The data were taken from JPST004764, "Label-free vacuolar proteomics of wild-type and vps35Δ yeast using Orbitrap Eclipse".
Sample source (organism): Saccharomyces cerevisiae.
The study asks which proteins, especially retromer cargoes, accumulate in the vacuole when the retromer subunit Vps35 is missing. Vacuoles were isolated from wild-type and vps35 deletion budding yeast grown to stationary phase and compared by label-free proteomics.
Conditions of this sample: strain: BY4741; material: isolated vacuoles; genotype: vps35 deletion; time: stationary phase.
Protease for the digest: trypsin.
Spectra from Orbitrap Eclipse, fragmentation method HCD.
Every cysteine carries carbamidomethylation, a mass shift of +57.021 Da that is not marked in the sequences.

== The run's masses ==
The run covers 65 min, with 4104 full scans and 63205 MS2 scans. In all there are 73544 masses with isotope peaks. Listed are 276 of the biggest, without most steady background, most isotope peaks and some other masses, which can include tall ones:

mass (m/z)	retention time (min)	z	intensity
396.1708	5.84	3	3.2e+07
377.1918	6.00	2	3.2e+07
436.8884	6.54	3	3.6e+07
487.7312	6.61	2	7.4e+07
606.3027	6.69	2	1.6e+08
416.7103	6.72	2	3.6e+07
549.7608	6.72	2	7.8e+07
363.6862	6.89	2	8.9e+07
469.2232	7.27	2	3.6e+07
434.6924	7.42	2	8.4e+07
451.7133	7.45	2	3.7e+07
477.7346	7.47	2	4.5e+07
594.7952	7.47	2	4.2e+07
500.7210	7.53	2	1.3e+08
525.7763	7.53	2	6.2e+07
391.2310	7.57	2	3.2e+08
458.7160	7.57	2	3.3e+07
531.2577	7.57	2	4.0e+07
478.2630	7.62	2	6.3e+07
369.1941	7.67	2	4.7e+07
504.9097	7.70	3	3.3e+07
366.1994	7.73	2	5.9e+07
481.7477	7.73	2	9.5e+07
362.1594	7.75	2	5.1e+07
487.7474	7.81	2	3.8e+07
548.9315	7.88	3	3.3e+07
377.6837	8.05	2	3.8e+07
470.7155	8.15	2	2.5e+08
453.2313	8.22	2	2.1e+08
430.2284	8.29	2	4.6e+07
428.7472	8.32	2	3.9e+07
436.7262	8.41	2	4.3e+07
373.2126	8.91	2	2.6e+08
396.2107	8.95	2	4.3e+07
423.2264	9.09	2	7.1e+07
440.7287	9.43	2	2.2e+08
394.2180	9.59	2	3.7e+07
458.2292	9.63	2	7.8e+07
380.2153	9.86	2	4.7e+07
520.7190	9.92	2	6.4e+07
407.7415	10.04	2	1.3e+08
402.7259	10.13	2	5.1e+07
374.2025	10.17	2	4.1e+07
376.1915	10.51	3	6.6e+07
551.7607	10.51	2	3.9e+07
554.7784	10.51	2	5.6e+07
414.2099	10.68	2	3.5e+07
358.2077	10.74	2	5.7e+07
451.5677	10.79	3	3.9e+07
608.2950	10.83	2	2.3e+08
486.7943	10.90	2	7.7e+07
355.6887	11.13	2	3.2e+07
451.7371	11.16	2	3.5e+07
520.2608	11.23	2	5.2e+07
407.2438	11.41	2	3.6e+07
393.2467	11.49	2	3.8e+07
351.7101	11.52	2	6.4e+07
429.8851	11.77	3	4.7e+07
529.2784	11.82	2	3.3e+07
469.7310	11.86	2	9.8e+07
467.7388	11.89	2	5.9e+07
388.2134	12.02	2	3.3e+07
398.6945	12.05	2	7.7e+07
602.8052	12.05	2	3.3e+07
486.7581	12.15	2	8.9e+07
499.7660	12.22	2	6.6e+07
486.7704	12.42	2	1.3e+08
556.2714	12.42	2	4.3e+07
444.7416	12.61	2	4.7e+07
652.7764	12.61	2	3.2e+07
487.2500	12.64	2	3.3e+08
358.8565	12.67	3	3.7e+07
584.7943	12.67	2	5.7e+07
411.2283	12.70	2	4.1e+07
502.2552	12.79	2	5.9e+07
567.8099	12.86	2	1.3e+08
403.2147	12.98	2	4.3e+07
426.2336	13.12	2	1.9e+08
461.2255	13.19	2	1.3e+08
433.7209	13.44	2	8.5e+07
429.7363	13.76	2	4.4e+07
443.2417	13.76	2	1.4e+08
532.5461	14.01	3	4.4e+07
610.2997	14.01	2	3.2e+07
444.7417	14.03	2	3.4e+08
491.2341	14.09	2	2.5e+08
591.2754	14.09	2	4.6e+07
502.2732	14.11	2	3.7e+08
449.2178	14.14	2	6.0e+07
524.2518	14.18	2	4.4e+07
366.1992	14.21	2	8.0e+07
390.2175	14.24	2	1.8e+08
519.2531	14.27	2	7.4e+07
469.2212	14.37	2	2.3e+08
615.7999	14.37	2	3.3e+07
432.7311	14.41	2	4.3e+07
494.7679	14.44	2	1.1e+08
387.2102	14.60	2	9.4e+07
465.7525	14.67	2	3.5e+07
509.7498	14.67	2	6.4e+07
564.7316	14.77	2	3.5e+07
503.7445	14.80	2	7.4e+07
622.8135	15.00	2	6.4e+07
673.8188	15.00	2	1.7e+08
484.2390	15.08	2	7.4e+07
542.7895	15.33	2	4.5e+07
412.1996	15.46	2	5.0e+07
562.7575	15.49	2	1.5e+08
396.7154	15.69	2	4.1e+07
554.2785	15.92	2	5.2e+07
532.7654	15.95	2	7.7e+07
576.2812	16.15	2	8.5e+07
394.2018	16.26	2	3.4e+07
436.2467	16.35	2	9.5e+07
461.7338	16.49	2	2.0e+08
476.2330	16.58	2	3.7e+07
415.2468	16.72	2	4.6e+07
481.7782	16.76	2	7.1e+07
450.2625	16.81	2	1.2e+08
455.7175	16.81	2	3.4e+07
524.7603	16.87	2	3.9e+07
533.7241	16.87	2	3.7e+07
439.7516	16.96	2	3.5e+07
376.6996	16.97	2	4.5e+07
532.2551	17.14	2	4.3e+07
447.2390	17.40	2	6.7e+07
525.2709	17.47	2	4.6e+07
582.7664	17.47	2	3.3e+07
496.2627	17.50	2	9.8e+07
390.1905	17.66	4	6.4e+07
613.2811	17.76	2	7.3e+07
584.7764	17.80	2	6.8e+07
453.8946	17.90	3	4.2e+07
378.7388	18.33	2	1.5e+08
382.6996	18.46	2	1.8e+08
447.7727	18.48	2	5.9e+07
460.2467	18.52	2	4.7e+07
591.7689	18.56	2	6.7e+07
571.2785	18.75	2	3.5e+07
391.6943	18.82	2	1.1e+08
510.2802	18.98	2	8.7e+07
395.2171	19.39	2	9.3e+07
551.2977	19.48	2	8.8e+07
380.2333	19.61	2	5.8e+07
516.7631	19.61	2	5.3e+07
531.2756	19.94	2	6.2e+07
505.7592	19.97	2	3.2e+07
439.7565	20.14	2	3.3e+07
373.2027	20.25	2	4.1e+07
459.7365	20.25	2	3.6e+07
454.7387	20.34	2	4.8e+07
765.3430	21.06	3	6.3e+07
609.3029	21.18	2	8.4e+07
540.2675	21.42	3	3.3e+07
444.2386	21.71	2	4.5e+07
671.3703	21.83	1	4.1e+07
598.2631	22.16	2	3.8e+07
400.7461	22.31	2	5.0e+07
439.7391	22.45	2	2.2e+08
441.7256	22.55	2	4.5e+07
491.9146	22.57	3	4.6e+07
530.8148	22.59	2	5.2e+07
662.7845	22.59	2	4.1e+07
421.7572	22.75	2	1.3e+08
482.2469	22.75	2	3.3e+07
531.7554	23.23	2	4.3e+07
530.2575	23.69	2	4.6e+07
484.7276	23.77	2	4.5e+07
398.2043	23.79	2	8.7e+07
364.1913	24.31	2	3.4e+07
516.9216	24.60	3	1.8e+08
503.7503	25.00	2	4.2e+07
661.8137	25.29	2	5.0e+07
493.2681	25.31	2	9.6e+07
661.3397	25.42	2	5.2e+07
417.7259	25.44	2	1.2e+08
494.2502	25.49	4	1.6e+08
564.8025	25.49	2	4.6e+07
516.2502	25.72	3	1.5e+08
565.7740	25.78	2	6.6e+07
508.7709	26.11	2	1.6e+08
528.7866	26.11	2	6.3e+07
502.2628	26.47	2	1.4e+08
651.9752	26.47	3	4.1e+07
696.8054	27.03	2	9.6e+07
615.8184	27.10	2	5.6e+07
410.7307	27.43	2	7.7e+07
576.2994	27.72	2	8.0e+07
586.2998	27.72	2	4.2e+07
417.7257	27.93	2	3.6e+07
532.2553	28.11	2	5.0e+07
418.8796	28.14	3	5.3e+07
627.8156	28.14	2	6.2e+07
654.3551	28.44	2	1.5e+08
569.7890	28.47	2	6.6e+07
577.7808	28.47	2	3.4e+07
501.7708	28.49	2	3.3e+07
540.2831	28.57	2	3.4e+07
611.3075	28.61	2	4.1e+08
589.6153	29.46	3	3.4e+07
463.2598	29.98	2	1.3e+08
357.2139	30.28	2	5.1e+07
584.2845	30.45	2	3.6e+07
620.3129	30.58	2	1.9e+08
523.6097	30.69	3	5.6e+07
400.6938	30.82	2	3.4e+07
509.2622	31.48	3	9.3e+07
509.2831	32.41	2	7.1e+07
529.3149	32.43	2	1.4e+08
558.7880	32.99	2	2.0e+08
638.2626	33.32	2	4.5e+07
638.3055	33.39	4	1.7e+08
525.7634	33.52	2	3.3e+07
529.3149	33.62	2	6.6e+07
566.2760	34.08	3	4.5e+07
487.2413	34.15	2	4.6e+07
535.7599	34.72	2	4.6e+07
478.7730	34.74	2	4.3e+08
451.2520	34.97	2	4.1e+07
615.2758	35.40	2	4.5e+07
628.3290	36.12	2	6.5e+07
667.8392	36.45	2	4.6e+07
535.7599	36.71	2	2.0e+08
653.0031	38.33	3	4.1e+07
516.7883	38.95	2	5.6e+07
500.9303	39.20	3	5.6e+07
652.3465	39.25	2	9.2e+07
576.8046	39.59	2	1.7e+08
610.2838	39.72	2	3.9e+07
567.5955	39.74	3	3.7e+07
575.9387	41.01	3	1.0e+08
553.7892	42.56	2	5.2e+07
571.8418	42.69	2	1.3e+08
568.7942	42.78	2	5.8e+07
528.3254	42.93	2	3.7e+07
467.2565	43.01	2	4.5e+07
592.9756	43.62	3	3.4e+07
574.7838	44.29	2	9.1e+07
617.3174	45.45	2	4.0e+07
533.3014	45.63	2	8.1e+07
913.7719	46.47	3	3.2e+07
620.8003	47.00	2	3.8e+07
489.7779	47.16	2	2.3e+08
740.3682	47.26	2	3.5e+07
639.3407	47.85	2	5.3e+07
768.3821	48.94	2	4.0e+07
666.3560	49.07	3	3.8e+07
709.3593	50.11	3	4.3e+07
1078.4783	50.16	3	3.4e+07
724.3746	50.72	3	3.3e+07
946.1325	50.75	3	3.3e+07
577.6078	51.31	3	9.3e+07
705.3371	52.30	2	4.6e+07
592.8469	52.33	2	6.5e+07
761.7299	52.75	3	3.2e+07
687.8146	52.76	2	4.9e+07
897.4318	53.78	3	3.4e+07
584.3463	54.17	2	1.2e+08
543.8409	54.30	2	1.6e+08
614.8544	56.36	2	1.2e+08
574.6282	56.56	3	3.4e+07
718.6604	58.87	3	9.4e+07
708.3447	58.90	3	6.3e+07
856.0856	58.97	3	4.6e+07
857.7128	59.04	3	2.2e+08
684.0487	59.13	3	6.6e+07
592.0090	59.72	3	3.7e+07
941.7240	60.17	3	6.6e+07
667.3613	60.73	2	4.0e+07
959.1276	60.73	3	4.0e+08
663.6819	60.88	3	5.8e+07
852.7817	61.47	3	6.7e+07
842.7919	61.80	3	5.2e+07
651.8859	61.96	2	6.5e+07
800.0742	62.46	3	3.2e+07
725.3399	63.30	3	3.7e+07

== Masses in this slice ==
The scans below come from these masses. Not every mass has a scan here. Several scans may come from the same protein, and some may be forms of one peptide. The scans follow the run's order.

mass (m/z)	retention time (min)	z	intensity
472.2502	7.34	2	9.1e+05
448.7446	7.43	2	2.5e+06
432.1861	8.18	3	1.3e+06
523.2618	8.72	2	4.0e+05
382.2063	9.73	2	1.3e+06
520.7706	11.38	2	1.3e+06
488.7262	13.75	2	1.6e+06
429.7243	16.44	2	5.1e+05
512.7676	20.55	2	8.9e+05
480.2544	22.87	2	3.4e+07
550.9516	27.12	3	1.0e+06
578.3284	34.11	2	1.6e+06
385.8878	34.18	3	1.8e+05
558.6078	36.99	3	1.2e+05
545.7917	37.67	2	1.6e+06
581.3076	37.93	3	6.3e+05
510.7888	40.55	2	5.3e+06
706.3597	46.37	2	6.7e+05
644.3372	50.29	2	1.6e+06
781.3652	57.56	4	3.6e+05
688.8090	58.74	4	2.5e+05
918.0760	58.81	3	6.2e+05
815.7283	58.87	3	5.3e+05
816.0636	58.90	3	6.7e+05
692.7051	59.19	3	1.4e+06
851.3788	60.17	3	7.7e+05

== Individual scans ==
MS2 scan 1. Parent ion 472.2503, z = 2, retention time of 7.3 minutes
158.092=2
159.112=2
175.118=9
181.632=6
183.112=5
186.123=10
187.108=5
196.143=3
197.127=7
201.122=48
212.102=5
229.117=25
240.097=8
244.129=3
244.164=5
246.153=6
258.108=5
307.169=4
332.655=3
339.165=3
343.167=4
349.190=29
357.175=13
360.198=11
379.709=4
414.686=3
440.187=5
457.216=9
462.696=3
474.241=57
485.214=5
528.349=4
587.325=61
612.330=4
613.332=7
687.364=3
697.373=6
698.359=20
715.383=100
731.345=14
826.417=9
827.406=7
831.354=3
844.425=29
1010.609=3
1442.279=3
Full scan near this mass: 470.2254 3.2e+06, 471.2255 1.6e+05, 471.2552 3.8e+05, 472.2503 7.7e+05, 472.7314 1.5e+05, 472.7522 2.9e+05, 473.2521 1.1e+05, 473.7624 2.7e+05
Annotated peaks:
158.092 → y1-NH3+
175.118 → y1+
201.122 → a2+
229.117 → b2+
240.097 → internal EQ-H2O
246.153 → y2+
258.108 → internal EQ
339.165 → b3-H2O+
357.175 → b3+
360.198 → y3+
457.216 → y4-NH3+
474.241 → y4+
587.325 → y5+
715.383 → y6+
826.417 → y7-H2O+
827.406 → y7-NH3+
844.425 → y7+
Top candidate: VEQINNAR (secure)
Protein: Protein OS-9 homolog (YOS9, Q99220)

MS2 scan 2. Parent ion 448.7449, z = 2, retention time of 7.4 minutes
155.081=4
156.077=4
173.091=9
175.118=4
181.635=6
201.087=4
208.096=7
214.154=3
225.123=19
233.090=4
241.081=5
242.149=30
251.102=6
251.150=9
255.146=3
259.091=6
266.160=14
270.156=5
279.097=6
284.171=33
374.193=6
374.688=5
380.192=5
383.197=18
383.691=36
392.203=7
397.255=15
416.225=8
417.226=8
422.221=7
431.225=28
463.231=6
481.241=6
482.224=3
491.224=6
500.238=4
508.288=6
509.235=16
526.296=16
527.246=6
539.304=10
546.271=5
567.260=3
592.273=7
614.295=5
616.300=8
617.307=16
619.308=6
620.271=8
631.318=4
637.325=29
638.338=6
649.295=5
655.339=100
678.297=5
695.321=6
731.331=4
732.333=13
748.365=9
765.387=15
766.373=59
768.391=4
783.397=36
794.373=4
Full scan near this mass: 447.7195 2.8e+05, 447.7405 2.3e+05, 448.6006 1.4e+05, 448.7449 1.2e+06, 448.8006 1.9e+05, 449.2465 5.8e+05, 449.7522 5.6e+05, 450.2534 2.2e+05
Annotated peaks:
214.154 → a2+
225.123 → b2-NH3+
241.081 → internal EE-H2O
242.149 → b2+
251.150 → internal LH
259.091 → internal EE
266.160 → y2-H2O+
284.171 → y2+
380.192 → internal ELH
383.197 → y6-H2O++
383.691 → y6-NH3++
392.203 → y6++
397.255 → y3+
482.224 → b4-H2O+
500.238 → b4+
508.288 → y4-H2O+
509.235 → internal EELH
526.296 → y4+
637.325 → y5-H2O+
655.339 → y5+
765.387 → y6-H2O+
766.373 → y6-NH3+
783.397 → y6+
Top candidate: LQEELHK (secure)
Protein: Phosphatidate cytidylyltransferase (CDS1, P38221)

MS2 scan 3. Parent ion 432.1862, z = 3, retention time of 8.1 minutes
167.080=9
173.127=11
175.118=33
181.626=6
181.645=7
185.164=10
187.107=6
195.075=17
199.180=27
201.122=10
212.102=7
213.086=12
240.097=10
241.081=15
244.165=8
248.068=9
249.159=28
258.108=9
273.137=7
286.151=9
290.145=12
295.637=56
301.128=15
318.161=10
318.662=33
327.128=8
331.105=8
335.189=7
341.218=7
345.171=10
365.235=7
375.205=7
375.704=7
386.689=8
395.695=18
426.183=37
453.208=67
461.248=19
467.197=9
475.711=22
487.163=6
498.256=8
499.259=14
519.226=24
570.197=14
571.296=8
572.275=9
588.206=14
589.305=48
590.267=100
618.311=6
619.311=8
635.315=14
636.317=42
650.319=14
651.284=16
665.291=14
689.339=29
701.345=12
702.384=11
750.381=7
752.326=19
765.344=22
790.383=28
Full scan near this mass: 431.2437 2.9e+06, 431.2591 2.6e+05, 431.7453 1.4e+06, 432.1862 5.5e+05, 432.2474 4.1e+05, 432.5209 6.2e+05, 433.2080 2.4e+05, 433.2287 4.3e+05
Annotated peaks:
173.127 → internal TV-CO
175.118 → y1+
201.122 → internal TV
240.097 → b2-H2O+
241.081 → b2-NH3+
248.068 → internal SC
258.108 → b2+
290.145 → y2+
295.637 → y4++
301.128 → internal HY
327.128 → b3-H2O+
345.171 → y5++
386.689 → y6-H2O++
395.695 → y6++
426.183 → precursor-H2O+++
453.208 → y3+
467.197 → y7-NH3++
475.711 → y7++
487.163 → b4-H2O+
519.226 → y8++
588.206 → b5-H2O+
590.267 → y4+
689.339 → y5+
790.383 → y6+
Top candidate: QESCTVHYDR (secure)
Protein: Vacuolar membrane-associated protein IML1 (IML1, P47170)

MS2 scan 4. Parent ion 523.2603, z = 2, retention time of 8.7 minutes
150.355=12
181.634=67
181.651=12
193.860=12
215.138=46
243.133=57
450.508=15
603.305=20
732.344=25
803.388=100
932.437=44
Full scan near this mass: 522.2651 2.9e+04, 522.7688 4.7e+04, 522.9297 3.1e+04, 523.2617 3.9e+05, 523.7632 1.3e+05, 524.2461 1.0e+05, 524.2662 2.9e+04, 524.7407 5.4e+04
Annotated peaks:
215.138 → a2+
243.133 → b2+
603.305 → y6+
732.344 → y7+
803.388 → y8+
932.437 → y9+
Top candidate: IEAEAANEAK (probable)
Protein: Osmosensing histidine protein kinase SLN1 (SLN1, P39928)

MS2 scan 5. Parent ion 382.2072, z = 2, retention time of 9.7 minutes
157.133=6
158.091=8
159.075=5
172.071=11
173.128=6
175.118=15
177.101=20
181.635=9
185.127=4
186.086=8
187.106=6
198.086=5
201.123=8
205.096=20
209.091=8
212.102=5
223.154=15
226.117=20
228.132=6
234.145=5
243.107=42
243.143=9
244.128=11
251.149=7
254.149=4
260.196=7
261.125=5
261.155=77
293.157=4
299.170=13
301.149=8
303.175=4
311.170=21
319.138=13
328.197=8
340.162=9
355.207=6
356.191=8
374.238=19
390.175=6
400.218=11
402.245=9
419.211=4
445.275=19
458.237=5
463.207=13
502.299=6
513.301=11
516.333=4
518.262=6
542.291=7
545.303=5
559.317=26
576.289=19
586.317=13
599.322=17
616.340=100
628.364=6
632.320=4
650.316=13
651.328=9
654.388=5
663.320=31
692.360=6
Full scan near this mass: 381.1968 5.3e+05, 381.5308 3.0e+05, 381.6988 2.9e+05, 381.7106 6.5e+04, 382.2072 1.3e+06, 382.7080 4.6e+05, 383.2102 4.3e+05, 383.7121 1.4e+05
Annotated peaks:
157.133 → internal AI-CO
158.091 → internal NA-CO
172.071 → internal GN
177.101 → a2+
185.127 → internal AI
186.086 → internal NA
205.096 → b2+
228.132 → internal IN
243.107 → internal GNA
243.143 → y2-H2O+
244.128 → y2-NH3+
261.155 → y2+
299.170 → internal NAI
319.138 → b3+
356.191 → internal GNAI
374.238 → y3+
390.175 → b4+
445.275 → y4+
542.291 → y5-NH3+
559.317 → y5+
616.340 → y6+
Top candidate: FGNAINK (secure)
Protein: Protein OS-9 homolog (YOS9, Q99220)

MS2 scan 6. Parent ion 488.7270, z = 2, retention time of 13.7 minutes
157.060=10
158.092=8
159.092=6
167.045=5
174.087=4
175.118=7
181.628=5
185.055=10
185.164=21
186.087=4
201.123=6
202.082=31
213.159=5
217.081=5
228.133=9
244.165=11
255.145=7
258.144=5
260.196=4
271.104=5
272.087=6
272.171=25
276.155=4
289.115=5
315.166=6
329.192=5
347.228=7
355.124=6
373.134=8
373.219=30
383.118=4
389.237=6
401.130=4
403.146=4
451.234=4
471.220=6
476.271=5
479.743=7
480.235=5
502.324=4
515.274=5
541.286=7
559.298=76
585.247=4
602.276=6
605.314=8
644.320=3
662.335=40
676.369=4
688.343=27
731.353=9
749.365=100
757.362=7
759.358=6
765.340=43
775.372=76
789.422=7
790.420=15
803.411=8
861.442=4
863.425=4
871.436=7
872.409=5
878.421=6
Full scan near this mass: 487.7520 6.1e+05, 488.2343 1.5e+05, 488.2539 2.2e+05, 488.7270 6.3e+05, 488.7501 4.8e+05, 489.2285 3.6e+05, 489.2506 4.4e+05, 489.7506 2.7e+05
Annotated peaks:
158.092 → y1-NH3+
159.092 → imm. W
174.087 → a2+
175.118 → y1+
185.055 → b2-NH3+
202.082 → b2+
217.081 → internal SE
255.145 → y2-NH3+
271.104 → b3-H2O+
272.087 → b3-NH3+
272.171 → y2+
289.115 → b3+
373.219 → y3+
401.130 → b4-NH3+
541.286 → y4-H2O+
559.298 → y4+
688.343 → y5+
757.362 → y6-H2O+
775.372 → y6+
Top candidate: SNSEWTPR (secure)
Protein: Vacuolar membrane-associated protein IML1 (IML1, P47170)

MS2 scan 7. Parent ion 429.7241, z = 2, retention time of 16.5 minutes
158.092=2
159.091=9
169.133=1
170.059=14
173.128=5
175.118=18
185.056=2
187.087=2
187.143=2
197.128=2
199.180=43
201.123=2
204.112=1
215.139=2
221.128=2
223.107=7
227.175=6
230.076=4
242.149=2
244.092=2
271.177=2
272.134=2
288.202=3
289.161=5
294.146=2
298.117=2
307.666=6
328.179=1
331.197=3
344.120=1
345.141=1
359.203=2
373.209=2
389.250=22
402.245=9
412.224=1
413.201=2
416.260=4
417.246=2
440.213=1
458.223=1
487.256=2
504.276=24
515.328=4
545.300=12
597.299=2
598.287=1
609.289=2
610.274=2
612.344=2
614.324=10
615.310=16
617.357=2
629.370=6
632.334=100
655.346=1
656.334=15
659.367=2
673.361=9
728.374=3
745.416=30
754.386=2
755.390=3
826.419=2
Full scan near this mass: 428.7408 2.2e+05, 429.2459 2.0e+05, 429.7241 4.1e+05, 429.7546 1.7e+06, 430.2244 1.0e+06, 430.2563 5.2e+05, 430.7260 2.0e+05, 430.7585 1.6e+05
Annotated peaks:
158.092 → y1-NH3+
175.118 → y1+
230.076 → b2+
272.134 → y2-NH3+
289.161 → y2+
344.120 → b3+
402.245 → y3+
515.328 → y4+
612.344 → y5-NH3+
629.370 → y5+
Top candidate: DNNLLNR (favoured)
Protein: Vacuolar membrane-associated protein IML1 (IML1, P47170), if the peptide is right

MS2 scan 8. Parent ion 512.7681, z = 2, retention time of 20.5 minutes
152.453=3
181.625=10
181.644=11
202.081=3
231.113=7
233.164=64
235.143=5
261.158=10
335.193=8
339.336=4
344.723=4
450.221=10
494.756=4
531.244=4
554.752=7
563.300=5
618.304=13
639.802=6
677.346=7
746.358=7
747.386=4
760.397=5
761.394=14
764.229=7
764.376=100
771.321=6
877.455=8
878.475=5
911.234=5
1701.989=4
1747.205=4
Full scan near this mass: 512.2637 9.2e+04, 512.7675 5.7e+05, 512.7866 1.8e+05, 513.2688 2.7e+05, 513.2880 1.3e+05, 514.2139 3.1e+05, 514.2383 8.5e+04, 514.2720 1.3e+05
Annotated peaks:
202.081 → internal SN
233.164 → a2+
261.158 → b2+
335.193 → y3+
450.221 → y4+
563.300 → y5+
677.346 → y6+
746.358 → y7-H2O+
764.376 → y7+
877.455 → y8+
Top candidate: FISNIDTSK (secure)
Protein: Vacuolar membrane-associated protein IML1 (IML1, P47170)

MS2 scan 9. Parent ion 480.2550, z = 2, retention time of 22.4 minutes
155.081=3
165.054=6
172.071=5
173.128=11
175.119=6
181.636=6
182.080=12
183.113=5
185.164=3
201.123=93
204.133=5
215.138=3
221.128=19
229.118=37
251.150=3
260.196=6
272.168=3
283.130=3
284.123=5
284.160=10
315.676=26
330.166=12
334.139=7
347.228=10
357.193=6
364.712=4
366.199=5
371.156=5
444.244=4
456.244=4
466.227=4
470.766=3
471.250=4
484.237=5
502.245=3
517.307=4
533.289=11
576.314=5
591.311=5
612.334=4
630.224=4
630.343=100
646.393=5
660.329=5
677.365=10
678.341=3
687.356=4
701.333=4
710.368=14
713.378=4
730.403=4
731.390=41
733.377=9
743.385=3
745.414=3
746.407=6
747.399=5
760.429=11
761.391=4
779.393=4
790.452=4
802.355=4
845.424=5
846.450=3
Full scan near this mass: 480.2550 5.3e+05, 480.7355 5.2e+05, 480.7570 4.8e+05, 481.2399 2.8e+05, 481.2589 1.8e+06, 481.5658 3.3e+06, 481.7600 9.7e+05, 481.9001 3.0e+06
Annotated peaks:
155.081 → internal PG
201.123 → a2+
215.138 → internal LT
229.118 → b2+
260.196 → y2+
284.123 → internal PGE
315.676 → y6++
330.166 → b3+
347.228 → y3+
357.193 → y7-H2O++
366.199 → y7++
371.156 → internal PGES
456.244 → a5+
466.227 → b5-H2O+
471.250 → precursor-H2O++
484.237 → b5+
533.289 → y5+
612.334 → y6-H2O+
630.343 → y6+
713.378 → y7-H2O+
731.390 → y7+
Top candidate: DLTPGESLK (secure)
Protein: Vacuolar membrane-associated protein IML1 (IML1, P47170)

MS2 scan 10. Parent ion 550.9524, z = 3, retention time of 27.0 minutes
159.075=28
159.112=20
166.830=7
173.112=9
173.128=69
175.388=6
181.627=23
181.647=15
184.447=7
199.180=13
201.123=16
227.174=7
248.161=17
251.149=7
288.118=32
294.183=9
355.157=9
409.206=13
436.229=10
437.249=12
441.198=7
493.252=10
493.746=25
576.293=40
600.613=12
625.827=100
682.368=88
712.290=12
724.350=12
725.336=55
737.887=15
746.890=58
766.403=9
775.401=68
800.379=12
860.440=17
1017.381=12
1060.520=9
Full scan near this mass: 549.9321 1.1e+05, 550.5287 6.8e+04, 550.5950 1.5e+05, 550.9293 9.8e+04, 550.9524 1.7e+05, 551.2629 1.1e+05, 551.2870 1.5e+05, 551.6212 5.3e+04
Annotated peaks:
159.075 → b2+
173.128 → internal SL-CO
201.123 → internal SL
288.118 → b3+
437.249 → y3+
576.293 → y9++
625.827 → y10++
682.368 → y11++
737.887 → y12-H2O++
746.890 → y12++
766.403 → y6+
775.401 → y13++
Top candidate: TGEIVNRDESLVYR (secure)
Protein: Protein OS-9 homolog (YOS9, Q99220)

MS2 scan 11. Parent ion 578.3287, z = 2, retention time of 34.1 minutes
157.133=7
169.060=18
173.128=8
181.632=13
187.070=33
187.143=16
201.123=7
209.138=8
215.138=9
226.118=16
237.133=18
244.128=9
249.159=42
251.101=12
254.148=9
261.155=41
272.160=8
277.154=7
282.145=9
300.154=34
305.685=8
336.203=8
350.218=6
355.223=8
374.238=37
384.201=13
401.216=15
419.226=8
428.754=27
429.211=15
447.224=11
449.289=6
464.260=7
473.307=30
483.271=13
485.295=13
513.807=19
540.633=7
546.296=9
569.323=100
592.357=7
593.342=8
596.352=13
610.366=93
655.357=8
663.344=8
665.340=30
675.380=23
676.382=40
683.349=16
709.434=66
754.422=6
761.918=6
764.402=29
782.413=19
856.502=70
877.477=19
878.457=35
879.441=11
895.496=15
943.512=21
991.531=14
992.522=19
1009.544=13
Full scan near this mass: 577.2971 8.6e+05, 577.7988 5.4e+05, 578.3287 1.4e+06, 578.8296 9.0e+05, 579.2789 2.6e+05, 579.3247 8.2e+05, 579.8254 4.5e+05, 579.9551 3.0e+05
Annotated peaks:
169.060 → b2-H2O+
187.070 → b2+
209.138 → internal VH-CO
237.133 → internal VH
244.128 → y2-NH3+
261.155 → y2+
272.160 → a3+
282.145 → b3-H2O+
300.154 → b3+
305.685 → y5++
336.203 → internal VHV
350.218 → internal HVL
355.223 → y6++
374.238 → y3+
384.201 → internal FVH
419.226 → a4+
428.754 → y7++
429.211 → b4-H2O+
447.224 → b4+
449.289 → internal VHVL
464.260 → internal HVLN
473.307 → y4+
483.271 → internal FVHV
485.295 → y8++
513.807 → y9++
546.296 → b5+
569.323 → precursor-H2O++
593.342 → y5-NH3+
610.366 → y5+
655.357 → a6+
665.340 → b6-H2O+
683.349 → b6+
709.434 → y6+
754.422 → a7+
764.402 → b7-H2O+
782.413 → b7+
856.502 → y7+
895.496 → b8+
991.531 → b9-H2O+
992.522 → b9-NH3+
1009.544 → b9+
Top candidate: EGLFVHVLNK (secure)
Protein: Vacuolar membrane-associated protein IML1 (IML1, P47170)

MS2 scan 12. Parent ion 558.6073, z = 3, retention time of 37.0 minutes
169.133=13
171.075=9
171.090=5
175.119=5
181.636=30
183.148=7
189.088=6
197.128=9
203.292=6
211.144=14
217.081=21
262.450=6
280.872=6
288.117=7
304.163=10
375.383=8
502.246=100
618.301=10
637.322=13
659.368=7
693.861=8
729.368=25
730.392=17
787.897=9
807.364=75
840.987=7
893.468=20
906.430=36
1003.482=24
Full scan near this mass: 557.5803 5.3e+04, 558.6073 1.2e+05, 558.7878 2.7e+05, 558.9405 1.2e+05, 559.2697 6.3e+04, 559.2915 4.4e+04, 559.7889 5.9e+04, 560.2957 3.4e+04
Annotated peaks:
175.119 → y1+
189.088 → a2+
217.081 → b2+
288.117 → b3+
304.163 → y2+
637.322 → y10++
659.368 → y5+
693.861 → y11++
729.368 → y12++
893.468 → y7+
Top candidate: TDALDQHYALLEER (secure)
Protein: Osmosensing histidine protein kinase SLN1 (SLN1, P39928)

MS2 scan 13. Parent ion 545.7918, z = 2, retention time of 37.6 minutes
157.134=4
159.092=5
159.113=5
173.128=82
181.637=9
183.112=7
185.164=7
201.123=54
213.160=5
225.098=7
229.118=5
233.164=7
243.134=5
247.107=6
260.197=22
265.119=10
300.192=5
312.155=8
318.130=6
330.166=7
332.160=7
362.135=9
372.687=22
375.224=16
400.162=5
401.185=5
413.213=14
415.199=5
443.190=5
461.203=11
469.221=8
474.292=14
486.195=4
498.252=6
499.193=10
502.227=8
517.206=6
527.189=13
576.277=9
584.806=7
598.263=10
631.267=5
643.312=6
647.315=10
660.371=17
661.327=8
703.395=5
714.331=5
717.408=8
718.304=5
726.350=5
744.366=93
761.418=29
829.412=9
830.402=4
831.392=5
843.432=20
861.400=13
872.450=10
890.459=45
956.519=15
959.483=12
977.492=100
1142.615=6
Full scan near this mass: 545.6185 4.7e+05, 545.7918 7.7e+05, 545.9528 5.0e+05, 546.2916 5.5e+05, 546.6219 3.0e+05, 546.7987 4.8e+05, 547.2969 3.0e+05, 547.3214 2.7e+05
Annotated peaks:
159.092 → imm. W
173.128 → a2+
183.112 → b2-H2O+
201.123 → b2+
229.118 → internal DI
260.197 → y2+
312.155 → b3-H2O+
318.130 → internal SET
330.166 → b3+
375.224 → y3+
474.292 → y4+
502.227 → internal TWVD
660.371 → y5+
761.418 → y6+
831.392 → b7+
872.450 → y7-H2O+
890.459 → y7+
959.483 → y8-H2O+
977.492 → y8+
Top candidate: ISETWVDIK (secure)
Protein: Vacuolar membrane-associated protein IML1 (IML1, P47170)
Likely interfering peptide: SIEYSVIVPAYHEK (3+, m/z 545.62): y3+ 413.213, y4+ 576.277, y5+ 647.315, y6+ 744.366, y7+ 843.432, y8+ 956.519, y10+ 1142.615

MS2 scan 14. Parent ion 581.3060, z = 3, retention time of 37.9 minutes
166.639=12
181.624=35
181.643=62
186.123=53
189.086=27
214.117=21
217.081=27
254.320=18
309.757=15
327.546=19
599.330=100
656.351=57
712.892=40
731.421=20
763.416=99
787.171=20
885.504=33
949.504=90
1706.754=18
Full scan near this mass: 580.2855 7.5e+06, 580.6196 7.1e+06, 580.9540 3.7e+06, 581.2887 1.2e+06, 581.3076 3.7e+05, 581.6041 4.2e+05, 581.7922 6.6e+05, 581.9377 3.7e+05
Annotated peaks:
189.086 → a2+
217.081 → b2+
599.330 → y10++
656.351 → y11++
712.892 → y12++
763.416 → y13++
Top candidate: SETLNPEEIRVEGLR (probable)
Protein: Vacuolar membrane-associated protein IML1 (IML1, P47170)

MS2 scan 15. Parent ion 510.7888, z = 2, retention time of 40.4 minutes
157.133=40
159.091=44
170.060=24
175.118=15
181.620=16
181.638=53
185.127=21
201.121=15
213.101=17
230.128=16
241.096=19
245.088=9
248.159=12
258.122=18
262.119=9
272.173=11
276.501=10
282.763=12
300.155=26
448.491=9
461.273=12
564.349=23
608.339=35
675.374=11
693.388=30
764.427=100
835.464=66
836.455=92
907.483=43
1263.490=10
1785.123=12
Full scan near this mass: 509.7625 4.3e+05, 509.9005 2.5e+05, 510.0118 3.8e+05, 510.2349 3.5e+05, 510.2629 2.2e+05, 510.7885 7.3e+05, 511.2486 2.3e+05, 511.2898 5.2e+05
Annotated peaks:
157.133 → a2+
185.127 → b2+
248.159 → y2+
300.155 → b3+
461.273 → y4+
608.339 → y5+
836.455 → y7+
907.483 → y8+
Top candidate: LADIFNVTK (secure)
Protein: Phosphatidate cytidylyltransferase (CDS1, P38221)

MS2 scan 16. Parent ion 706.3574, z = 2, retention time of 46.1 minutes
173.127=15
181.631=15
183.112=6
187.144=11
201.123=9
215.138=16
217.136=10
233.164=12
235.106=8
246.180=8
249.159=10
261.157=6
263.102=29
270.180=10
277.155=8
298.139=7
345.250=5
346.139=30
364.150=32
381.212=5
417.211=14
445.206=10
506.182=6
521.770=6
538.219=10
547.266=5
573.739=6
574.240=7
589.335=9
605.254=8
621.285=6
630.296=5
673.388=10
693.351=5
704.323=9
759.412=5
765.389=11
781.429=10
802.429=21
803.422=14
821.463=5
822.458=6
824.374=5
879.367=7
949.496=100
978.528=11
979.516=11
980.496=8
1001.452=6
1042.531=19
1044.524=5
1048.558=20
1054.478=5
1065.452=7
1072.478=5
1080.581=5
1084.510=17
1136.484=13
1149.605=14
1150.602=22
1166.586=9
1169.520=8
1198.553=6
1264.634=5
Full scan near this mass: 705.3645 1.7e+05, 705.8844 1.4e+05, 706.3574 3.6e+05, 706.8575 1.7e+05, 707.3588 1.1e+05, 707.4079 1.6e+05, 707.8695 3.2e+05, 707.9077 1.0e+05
Annotated peaks:
235.106 → a2+
246.180 → y2+
263.102 → b2+
345.250 → y3+
346.139 → b3-H2O+
364.150 → b3+
445.206 → b4-H2O+
673.388 → y6+
802.429 → y7+
949.496 → y8+
1048.558 → y9+
1149.605 → y10+
1264.634 → y11+
Top candidate: FDTVFENDVVVK (secure)
Protein: Vacuolar membrane-associated protein IML1 (IML1, P47170)

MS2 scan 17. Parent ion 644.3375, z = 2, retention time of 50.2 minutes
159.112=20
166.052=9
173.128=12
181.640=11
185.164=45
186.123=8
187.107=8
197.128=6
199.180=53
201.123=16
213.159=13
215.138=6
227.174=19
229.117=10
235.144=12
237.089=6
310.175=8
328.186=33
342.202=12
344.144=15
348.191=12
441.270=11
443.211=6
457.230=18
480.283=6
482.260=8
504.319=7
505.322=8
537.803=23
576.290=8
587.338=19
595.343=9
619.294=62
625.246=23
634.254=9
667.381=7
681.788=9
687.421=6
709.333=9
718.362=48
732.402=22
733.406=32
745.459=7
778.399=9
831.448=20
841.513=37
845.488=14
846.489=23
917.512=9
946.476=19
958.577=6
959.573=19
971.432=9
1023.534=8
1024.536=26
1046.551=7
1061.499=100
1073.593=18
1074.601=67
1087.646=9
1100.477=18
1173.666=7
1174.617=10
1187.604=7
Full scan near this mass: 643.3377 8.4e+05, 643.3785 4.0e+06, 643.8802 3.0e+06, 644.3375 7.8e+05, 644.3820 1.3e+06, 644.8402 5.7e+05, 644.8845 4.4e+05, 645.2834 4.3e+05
Annotated peaks:
199.180 → a2+
227.174 → b2+
328.186 → internal DLV
342.202 → b3+
344.144 → internal IDD
443.211 → internal DDLV
457.230 → b4+
619.294 → y5+
718.362 → y6+
831.448 → y7+
946.476 → y8+
1061.499 → y9+
Top candidate: LIDDLVGNWSR (secure)
Protein: Vacuolar membrane-associated protein IML1 (IML1, P47170)

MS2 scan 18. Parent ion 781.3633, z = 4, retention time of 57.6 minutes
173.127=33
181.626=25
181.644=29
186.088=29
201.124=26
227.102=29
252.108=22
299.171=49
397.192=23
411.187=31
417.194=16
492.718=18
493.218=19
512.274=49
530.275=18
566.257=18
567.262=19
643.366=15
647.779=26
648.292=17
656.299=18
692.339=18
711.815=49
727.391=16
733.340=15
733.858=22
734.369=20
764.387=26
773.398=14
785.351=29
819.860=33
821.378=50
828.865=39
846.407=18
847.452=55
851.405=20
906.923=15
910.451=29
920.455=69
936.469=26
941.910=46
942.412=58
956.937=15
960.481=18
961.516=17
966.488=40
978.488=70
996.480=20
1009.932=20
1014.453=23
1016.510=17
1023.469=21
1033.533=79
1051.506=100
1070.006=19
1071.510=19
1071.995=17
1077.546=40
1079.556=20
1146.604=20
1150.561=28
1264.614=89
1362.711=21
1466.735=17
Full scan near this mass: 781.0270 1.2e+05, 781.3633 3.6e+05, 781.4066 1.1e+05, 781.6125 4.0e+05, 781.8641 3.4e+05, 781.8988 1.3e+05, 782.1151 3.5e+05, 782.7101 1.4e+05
Annotated peaks:
252.108 → b2+
411.187 → b7++
492.718 → b8++
493.218 → b8++ 13C
530.275 → y9-H2O++
566.257 → b9++
647.779 → b10++
711.815 → b11++
733.858 → y12++
785.351 → b12++
819.860 → b13-H2O++
821.378 → b7+
828.865 → b13++
847.452 → y7+
941.910 → b15++
942.412 → b15++ 13C
960.481 → y8-H2O+
978.488 → y8+
996.480 → y16++
1014.453 → b16-H2O++
1070.006 → y17++
1077.546 → y9+
1466.735 → y12+
Top candidate: HNFLDGHYFYQFSPEYVMDTNKLEK (secure)
Protein: Vacuolar membrane-associated protein IML1 (IML1, P47170)

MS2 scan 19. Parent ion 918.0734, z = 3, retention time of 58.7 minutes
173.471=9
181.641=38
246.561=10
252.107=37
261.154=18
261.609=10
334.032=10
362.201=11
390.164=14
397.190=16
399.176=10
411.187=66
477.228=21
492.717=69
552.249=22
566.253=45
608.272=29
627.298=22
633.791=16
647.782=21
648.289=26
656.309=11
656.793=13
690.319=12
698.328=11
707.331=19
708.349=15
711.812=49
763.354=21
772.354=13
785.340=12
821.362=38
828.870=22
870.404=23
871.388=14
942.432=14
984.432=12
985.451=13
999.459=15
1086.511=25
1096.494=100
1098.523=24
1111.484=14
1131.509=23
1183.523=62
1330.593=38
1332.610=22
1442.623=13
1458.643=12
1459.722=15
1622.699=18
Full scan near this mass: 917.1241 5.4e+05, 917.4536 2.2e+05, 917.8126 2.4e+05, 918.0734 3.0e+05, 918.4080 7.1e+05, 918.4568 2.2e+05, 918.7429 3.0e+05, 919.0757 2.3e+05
Relative to scan 18, this peptide measures about 370.23 Da lighter. Recurring here: that scan's b7+, b7++, b8++, b9++, b10++, b11++, b12++ and b13++. Shifted by that mass: scan 18's y7+ to 477.228 (y4+ here), y8+ to 608.272 (y5+ here), y9+ to 707.331 (y6+ here), y12+ to 1096.494 (y9+ here).
Annotated peaks:
252.107 → b2+
261.154 → y2+
362.201 → y3+
390.164 → internal PEY
399.176 → b3+
411.187 → b7++
477.228 → y4+
492.717 → b8++
566.253 → b9++
608.272 → y5+
647.782 → b10++
648.289 → b10++ 13C
656.793 → y11-H2O++
690.319 → y6-NH3+
707.331 → y6+
711.812 → b11++
785.340 → b12++
821.362 → b7+
828.870 → b13++
870.404 → y7+
984.432 → b8+
1096.494 → y9+
1131.509 → b9+
1183.523 → y10+
1330.593 → y11+
1458.643 → y12+
Top candidate: HNFLDGHYFYQFSPEYVMDTNK (secure)
Protein: Vacuolar membrane-associated protein IML1 (IML1, P47170)

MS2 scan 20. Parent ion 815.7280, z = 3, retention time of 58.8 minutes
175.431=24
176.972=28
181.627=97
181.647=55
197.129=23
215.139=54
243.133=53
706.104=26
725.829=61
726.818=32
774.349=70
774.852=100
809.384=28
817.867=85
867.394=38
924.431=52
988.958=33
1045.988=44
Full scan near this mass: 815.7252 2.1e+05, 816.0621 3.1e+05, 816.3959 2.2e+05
Annotated peaks:
215.139 → a2+
243.133 → b2+
725.829 → y11++
774.349 → y12++
774.852 → y12++ 13C
809.384 → y6+
817.867 → y13++
867.394 → y14++
Top candidate: ELLNEIVSPHEM[Oxidation]EVIFENMR (probable)
Protein: Protein OS-9 homolog (YOS9, Q99220)

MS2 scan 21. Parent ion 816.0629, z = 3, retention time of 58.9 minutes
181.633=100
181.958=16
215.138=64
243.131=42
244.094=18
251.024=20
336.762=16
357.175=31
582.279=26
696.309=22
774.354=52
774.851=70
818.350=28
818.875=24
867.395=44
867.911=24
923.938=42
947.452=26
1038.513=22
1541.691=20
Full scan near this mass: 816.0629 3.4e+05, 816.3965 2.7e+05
Annotated peaks:
215.138 → a2+
243.131 → b2+
357.175 → internal LNE
582.279 → b5-NH3+
696.309 → y5+
774.354 → y12++
774.851 → y12++ 13C
867.395 → y14++
923.938 → y15++
Top candidate: ELLNEIVSPHEM[Oxidation]EVIFENMR via the M+1 peak (probable)
Protein: Protein OS-9 homolog (YOS9, Q99220)

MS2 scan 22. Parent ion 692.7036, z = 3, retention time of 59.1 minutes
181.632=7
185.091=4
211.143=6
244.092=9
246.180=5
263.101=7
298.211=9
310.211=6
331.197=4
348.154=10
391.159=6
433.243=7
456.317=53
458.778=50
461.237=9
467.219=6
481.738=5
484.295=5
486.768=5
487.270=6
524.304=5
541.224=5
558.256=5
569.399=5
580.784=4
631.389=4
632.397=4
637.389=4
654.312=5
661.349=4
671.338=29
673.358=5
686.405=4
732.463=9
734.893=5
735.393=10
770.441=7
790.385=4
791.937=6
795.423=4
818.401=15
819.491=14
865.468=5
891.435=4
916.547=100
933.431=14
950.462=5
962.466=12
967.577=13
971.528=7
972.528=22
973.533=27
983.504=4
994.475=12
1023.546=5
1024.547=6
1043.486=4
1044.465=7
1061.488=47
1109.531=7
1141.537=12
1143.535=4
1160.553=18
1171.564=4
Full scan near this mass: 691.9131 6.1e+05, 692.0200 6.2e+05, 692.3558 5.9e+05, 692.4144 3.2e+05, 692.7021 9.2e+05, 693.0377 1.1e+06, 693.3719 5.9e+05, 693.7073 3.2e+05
Annotated peaks:
185.091 → internal PS
211.143 → internal IP
244.092 → internal DQ
246.180 → y2+
263.101 → internal FD
310.211 → internal PLV
348.154 → internal PSY
391.159 → internal FDQ
456.317 → y4+
458.778 → y8++
461.237 → internal PSYI
467.219 → b8++
541.224 → b5-NH3+
558.256 → b5+
569.399 → y5+
580.784 → b10++
654.312 → b6-NH3+
671.338 → b6+
732.463 → y6+
818.401 → b7+
819.491 → y7+
916.547 → y8+
933.431 → b8+
1043.486 → b9-H2O+
1044.465 → b9-NH3+
1061.488 → b9+
1143.535 → b10-NH3+
1160.553 → b10+
Top candidate: KDEANLFDQVPSYIPLVK (secure)
Protein: Vacuolar membrane-associated protein IML1 (IML1, P47170)

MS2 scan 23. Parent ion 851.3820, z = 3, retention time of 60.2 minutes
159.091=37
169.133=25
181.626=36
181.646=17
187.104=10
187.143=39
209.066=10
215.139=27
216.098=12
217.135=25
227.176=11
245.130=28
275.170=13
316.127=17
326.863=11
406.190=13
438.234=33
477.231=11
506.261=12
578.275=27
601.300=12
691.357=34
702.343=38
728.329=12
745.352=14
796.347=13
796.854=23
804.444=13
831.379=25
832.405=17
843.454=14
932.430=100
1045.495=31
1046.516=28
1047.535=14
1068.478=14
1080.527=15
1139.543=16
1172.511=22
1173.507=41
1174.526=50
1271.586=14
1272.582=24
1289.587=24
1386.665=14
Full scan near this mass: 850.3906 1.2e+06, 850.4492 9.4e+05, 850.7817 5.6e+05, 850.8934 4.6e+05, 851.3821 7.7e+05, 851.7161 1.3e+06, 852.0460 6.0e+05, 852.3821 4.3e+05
Annotated peaks:
159.091 → imm. W
217.135 → a2+
245.130 → b2+
275.170 → y2+
438.234 → y3+
601.300 → y4+
702.343 → y5+
728.329 → b7-NH3+
745.352 → b7+
831.379 → y6+
932.430 → y7+
1271.586 → y10-H2O+
1289.587 → y10+
Top candidate: LMVTDNAMSNWDEITETYYQK (probable)
Protein: Protein OS-9 homolog (YOS9, Q99220)

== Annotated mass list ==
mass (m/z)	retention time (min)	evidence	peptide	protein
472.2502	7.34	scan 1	VEQINNAR	YOS9
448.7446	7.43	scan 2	LQEELHK	CDS1
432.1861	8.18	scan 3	QESCTVHYDR	IML1
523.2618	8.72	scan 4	IEAEAANEAK	SLN1
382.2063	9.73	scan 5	FGNAINK	YOS9
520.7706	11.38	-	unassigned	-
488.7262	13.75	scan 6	SNSEWTPR	IML1
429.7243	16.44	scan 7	DNNLLNR (uncertain)	IML1, if the peptide is right
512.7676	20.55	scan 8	FISNIDTSK	IML1
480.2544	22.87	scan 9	DLTPGESLK	IML1
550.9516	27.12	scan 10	TGEIVNRDESLVYR	YOS9
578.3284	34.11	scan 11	EGLFVHVLNK	IML1
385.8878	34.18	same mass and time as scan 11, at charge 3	EGLFVHVLNK	IML1
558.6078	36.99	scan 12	TDALDQHYALLEER	SLN1
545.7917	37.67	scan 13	ISETWVDIK	IML1
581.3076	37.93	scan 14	SETLNPEEIRVEGLR	IML1
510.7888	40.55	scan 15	LADIFNVTK	CDS1
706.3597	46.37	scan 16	FDTVFENDVVVK	IML1
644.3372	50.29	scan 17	LIDDLVGNWSR	IML1
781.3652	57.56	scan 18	HNFLDGHYFYQFSPEYVMDTNKLEK	IML1
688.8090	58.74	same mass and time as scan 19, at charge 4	HNFLDGHYFYQFSPEYVMDTNK	IML1
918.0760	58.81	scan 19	HNFLDGHYFYQFSPEYVMDTNK	IML1
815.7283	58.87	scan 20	ELLNEIVSPHEM[Oxidation]EVIFENMR	YOS9
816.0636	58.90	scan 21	ELLNEIVSPHEM[Oxidation]EVIFENMR via the M+1 peak	YOS9
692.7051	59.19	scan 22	KDEANLFDQVPSYIPLVK	IML1
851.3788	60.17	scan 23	LMVTDNAMSNWDEITETYYQK	YOS9

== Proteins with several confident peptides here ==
- Scans 1, 5, 10, 20, 21 and 23: 5 peptides of Protein OS-9 homolog (YOS9, Q99220). These scans cover residues 146-159, 300-327, 448-467 and 492-499 of its 542 residues.
- Scans 2 and 15: 2 peptides of Phosphatidate cytidylyltransferase (CDS1, P38221). These scans cover residues 31-37 and 442-450 of its 457 residues.
- Scans 3, 6, 8, 9, 11, 13, 14, 16, 17, 18, 19 and 22: 12 peptides of Vacuolar membrane-associated protein IML1 (IML1, P47170). These scans cover residues 341-349, 512-519, 586-597, 713-721, 844-852, 1013-1030, 1100-1114, 1250-1284, 1360-1369 and 1390-1400 of its 1584 residues. Scan 7 may belong here too.
- Scans 4 and 12: 2 peptides of Osmosensing histidine protein kinase SLN1 (SLN1, P39928). These scans cover residues 532-545 and 558-567 of its 1220 residues.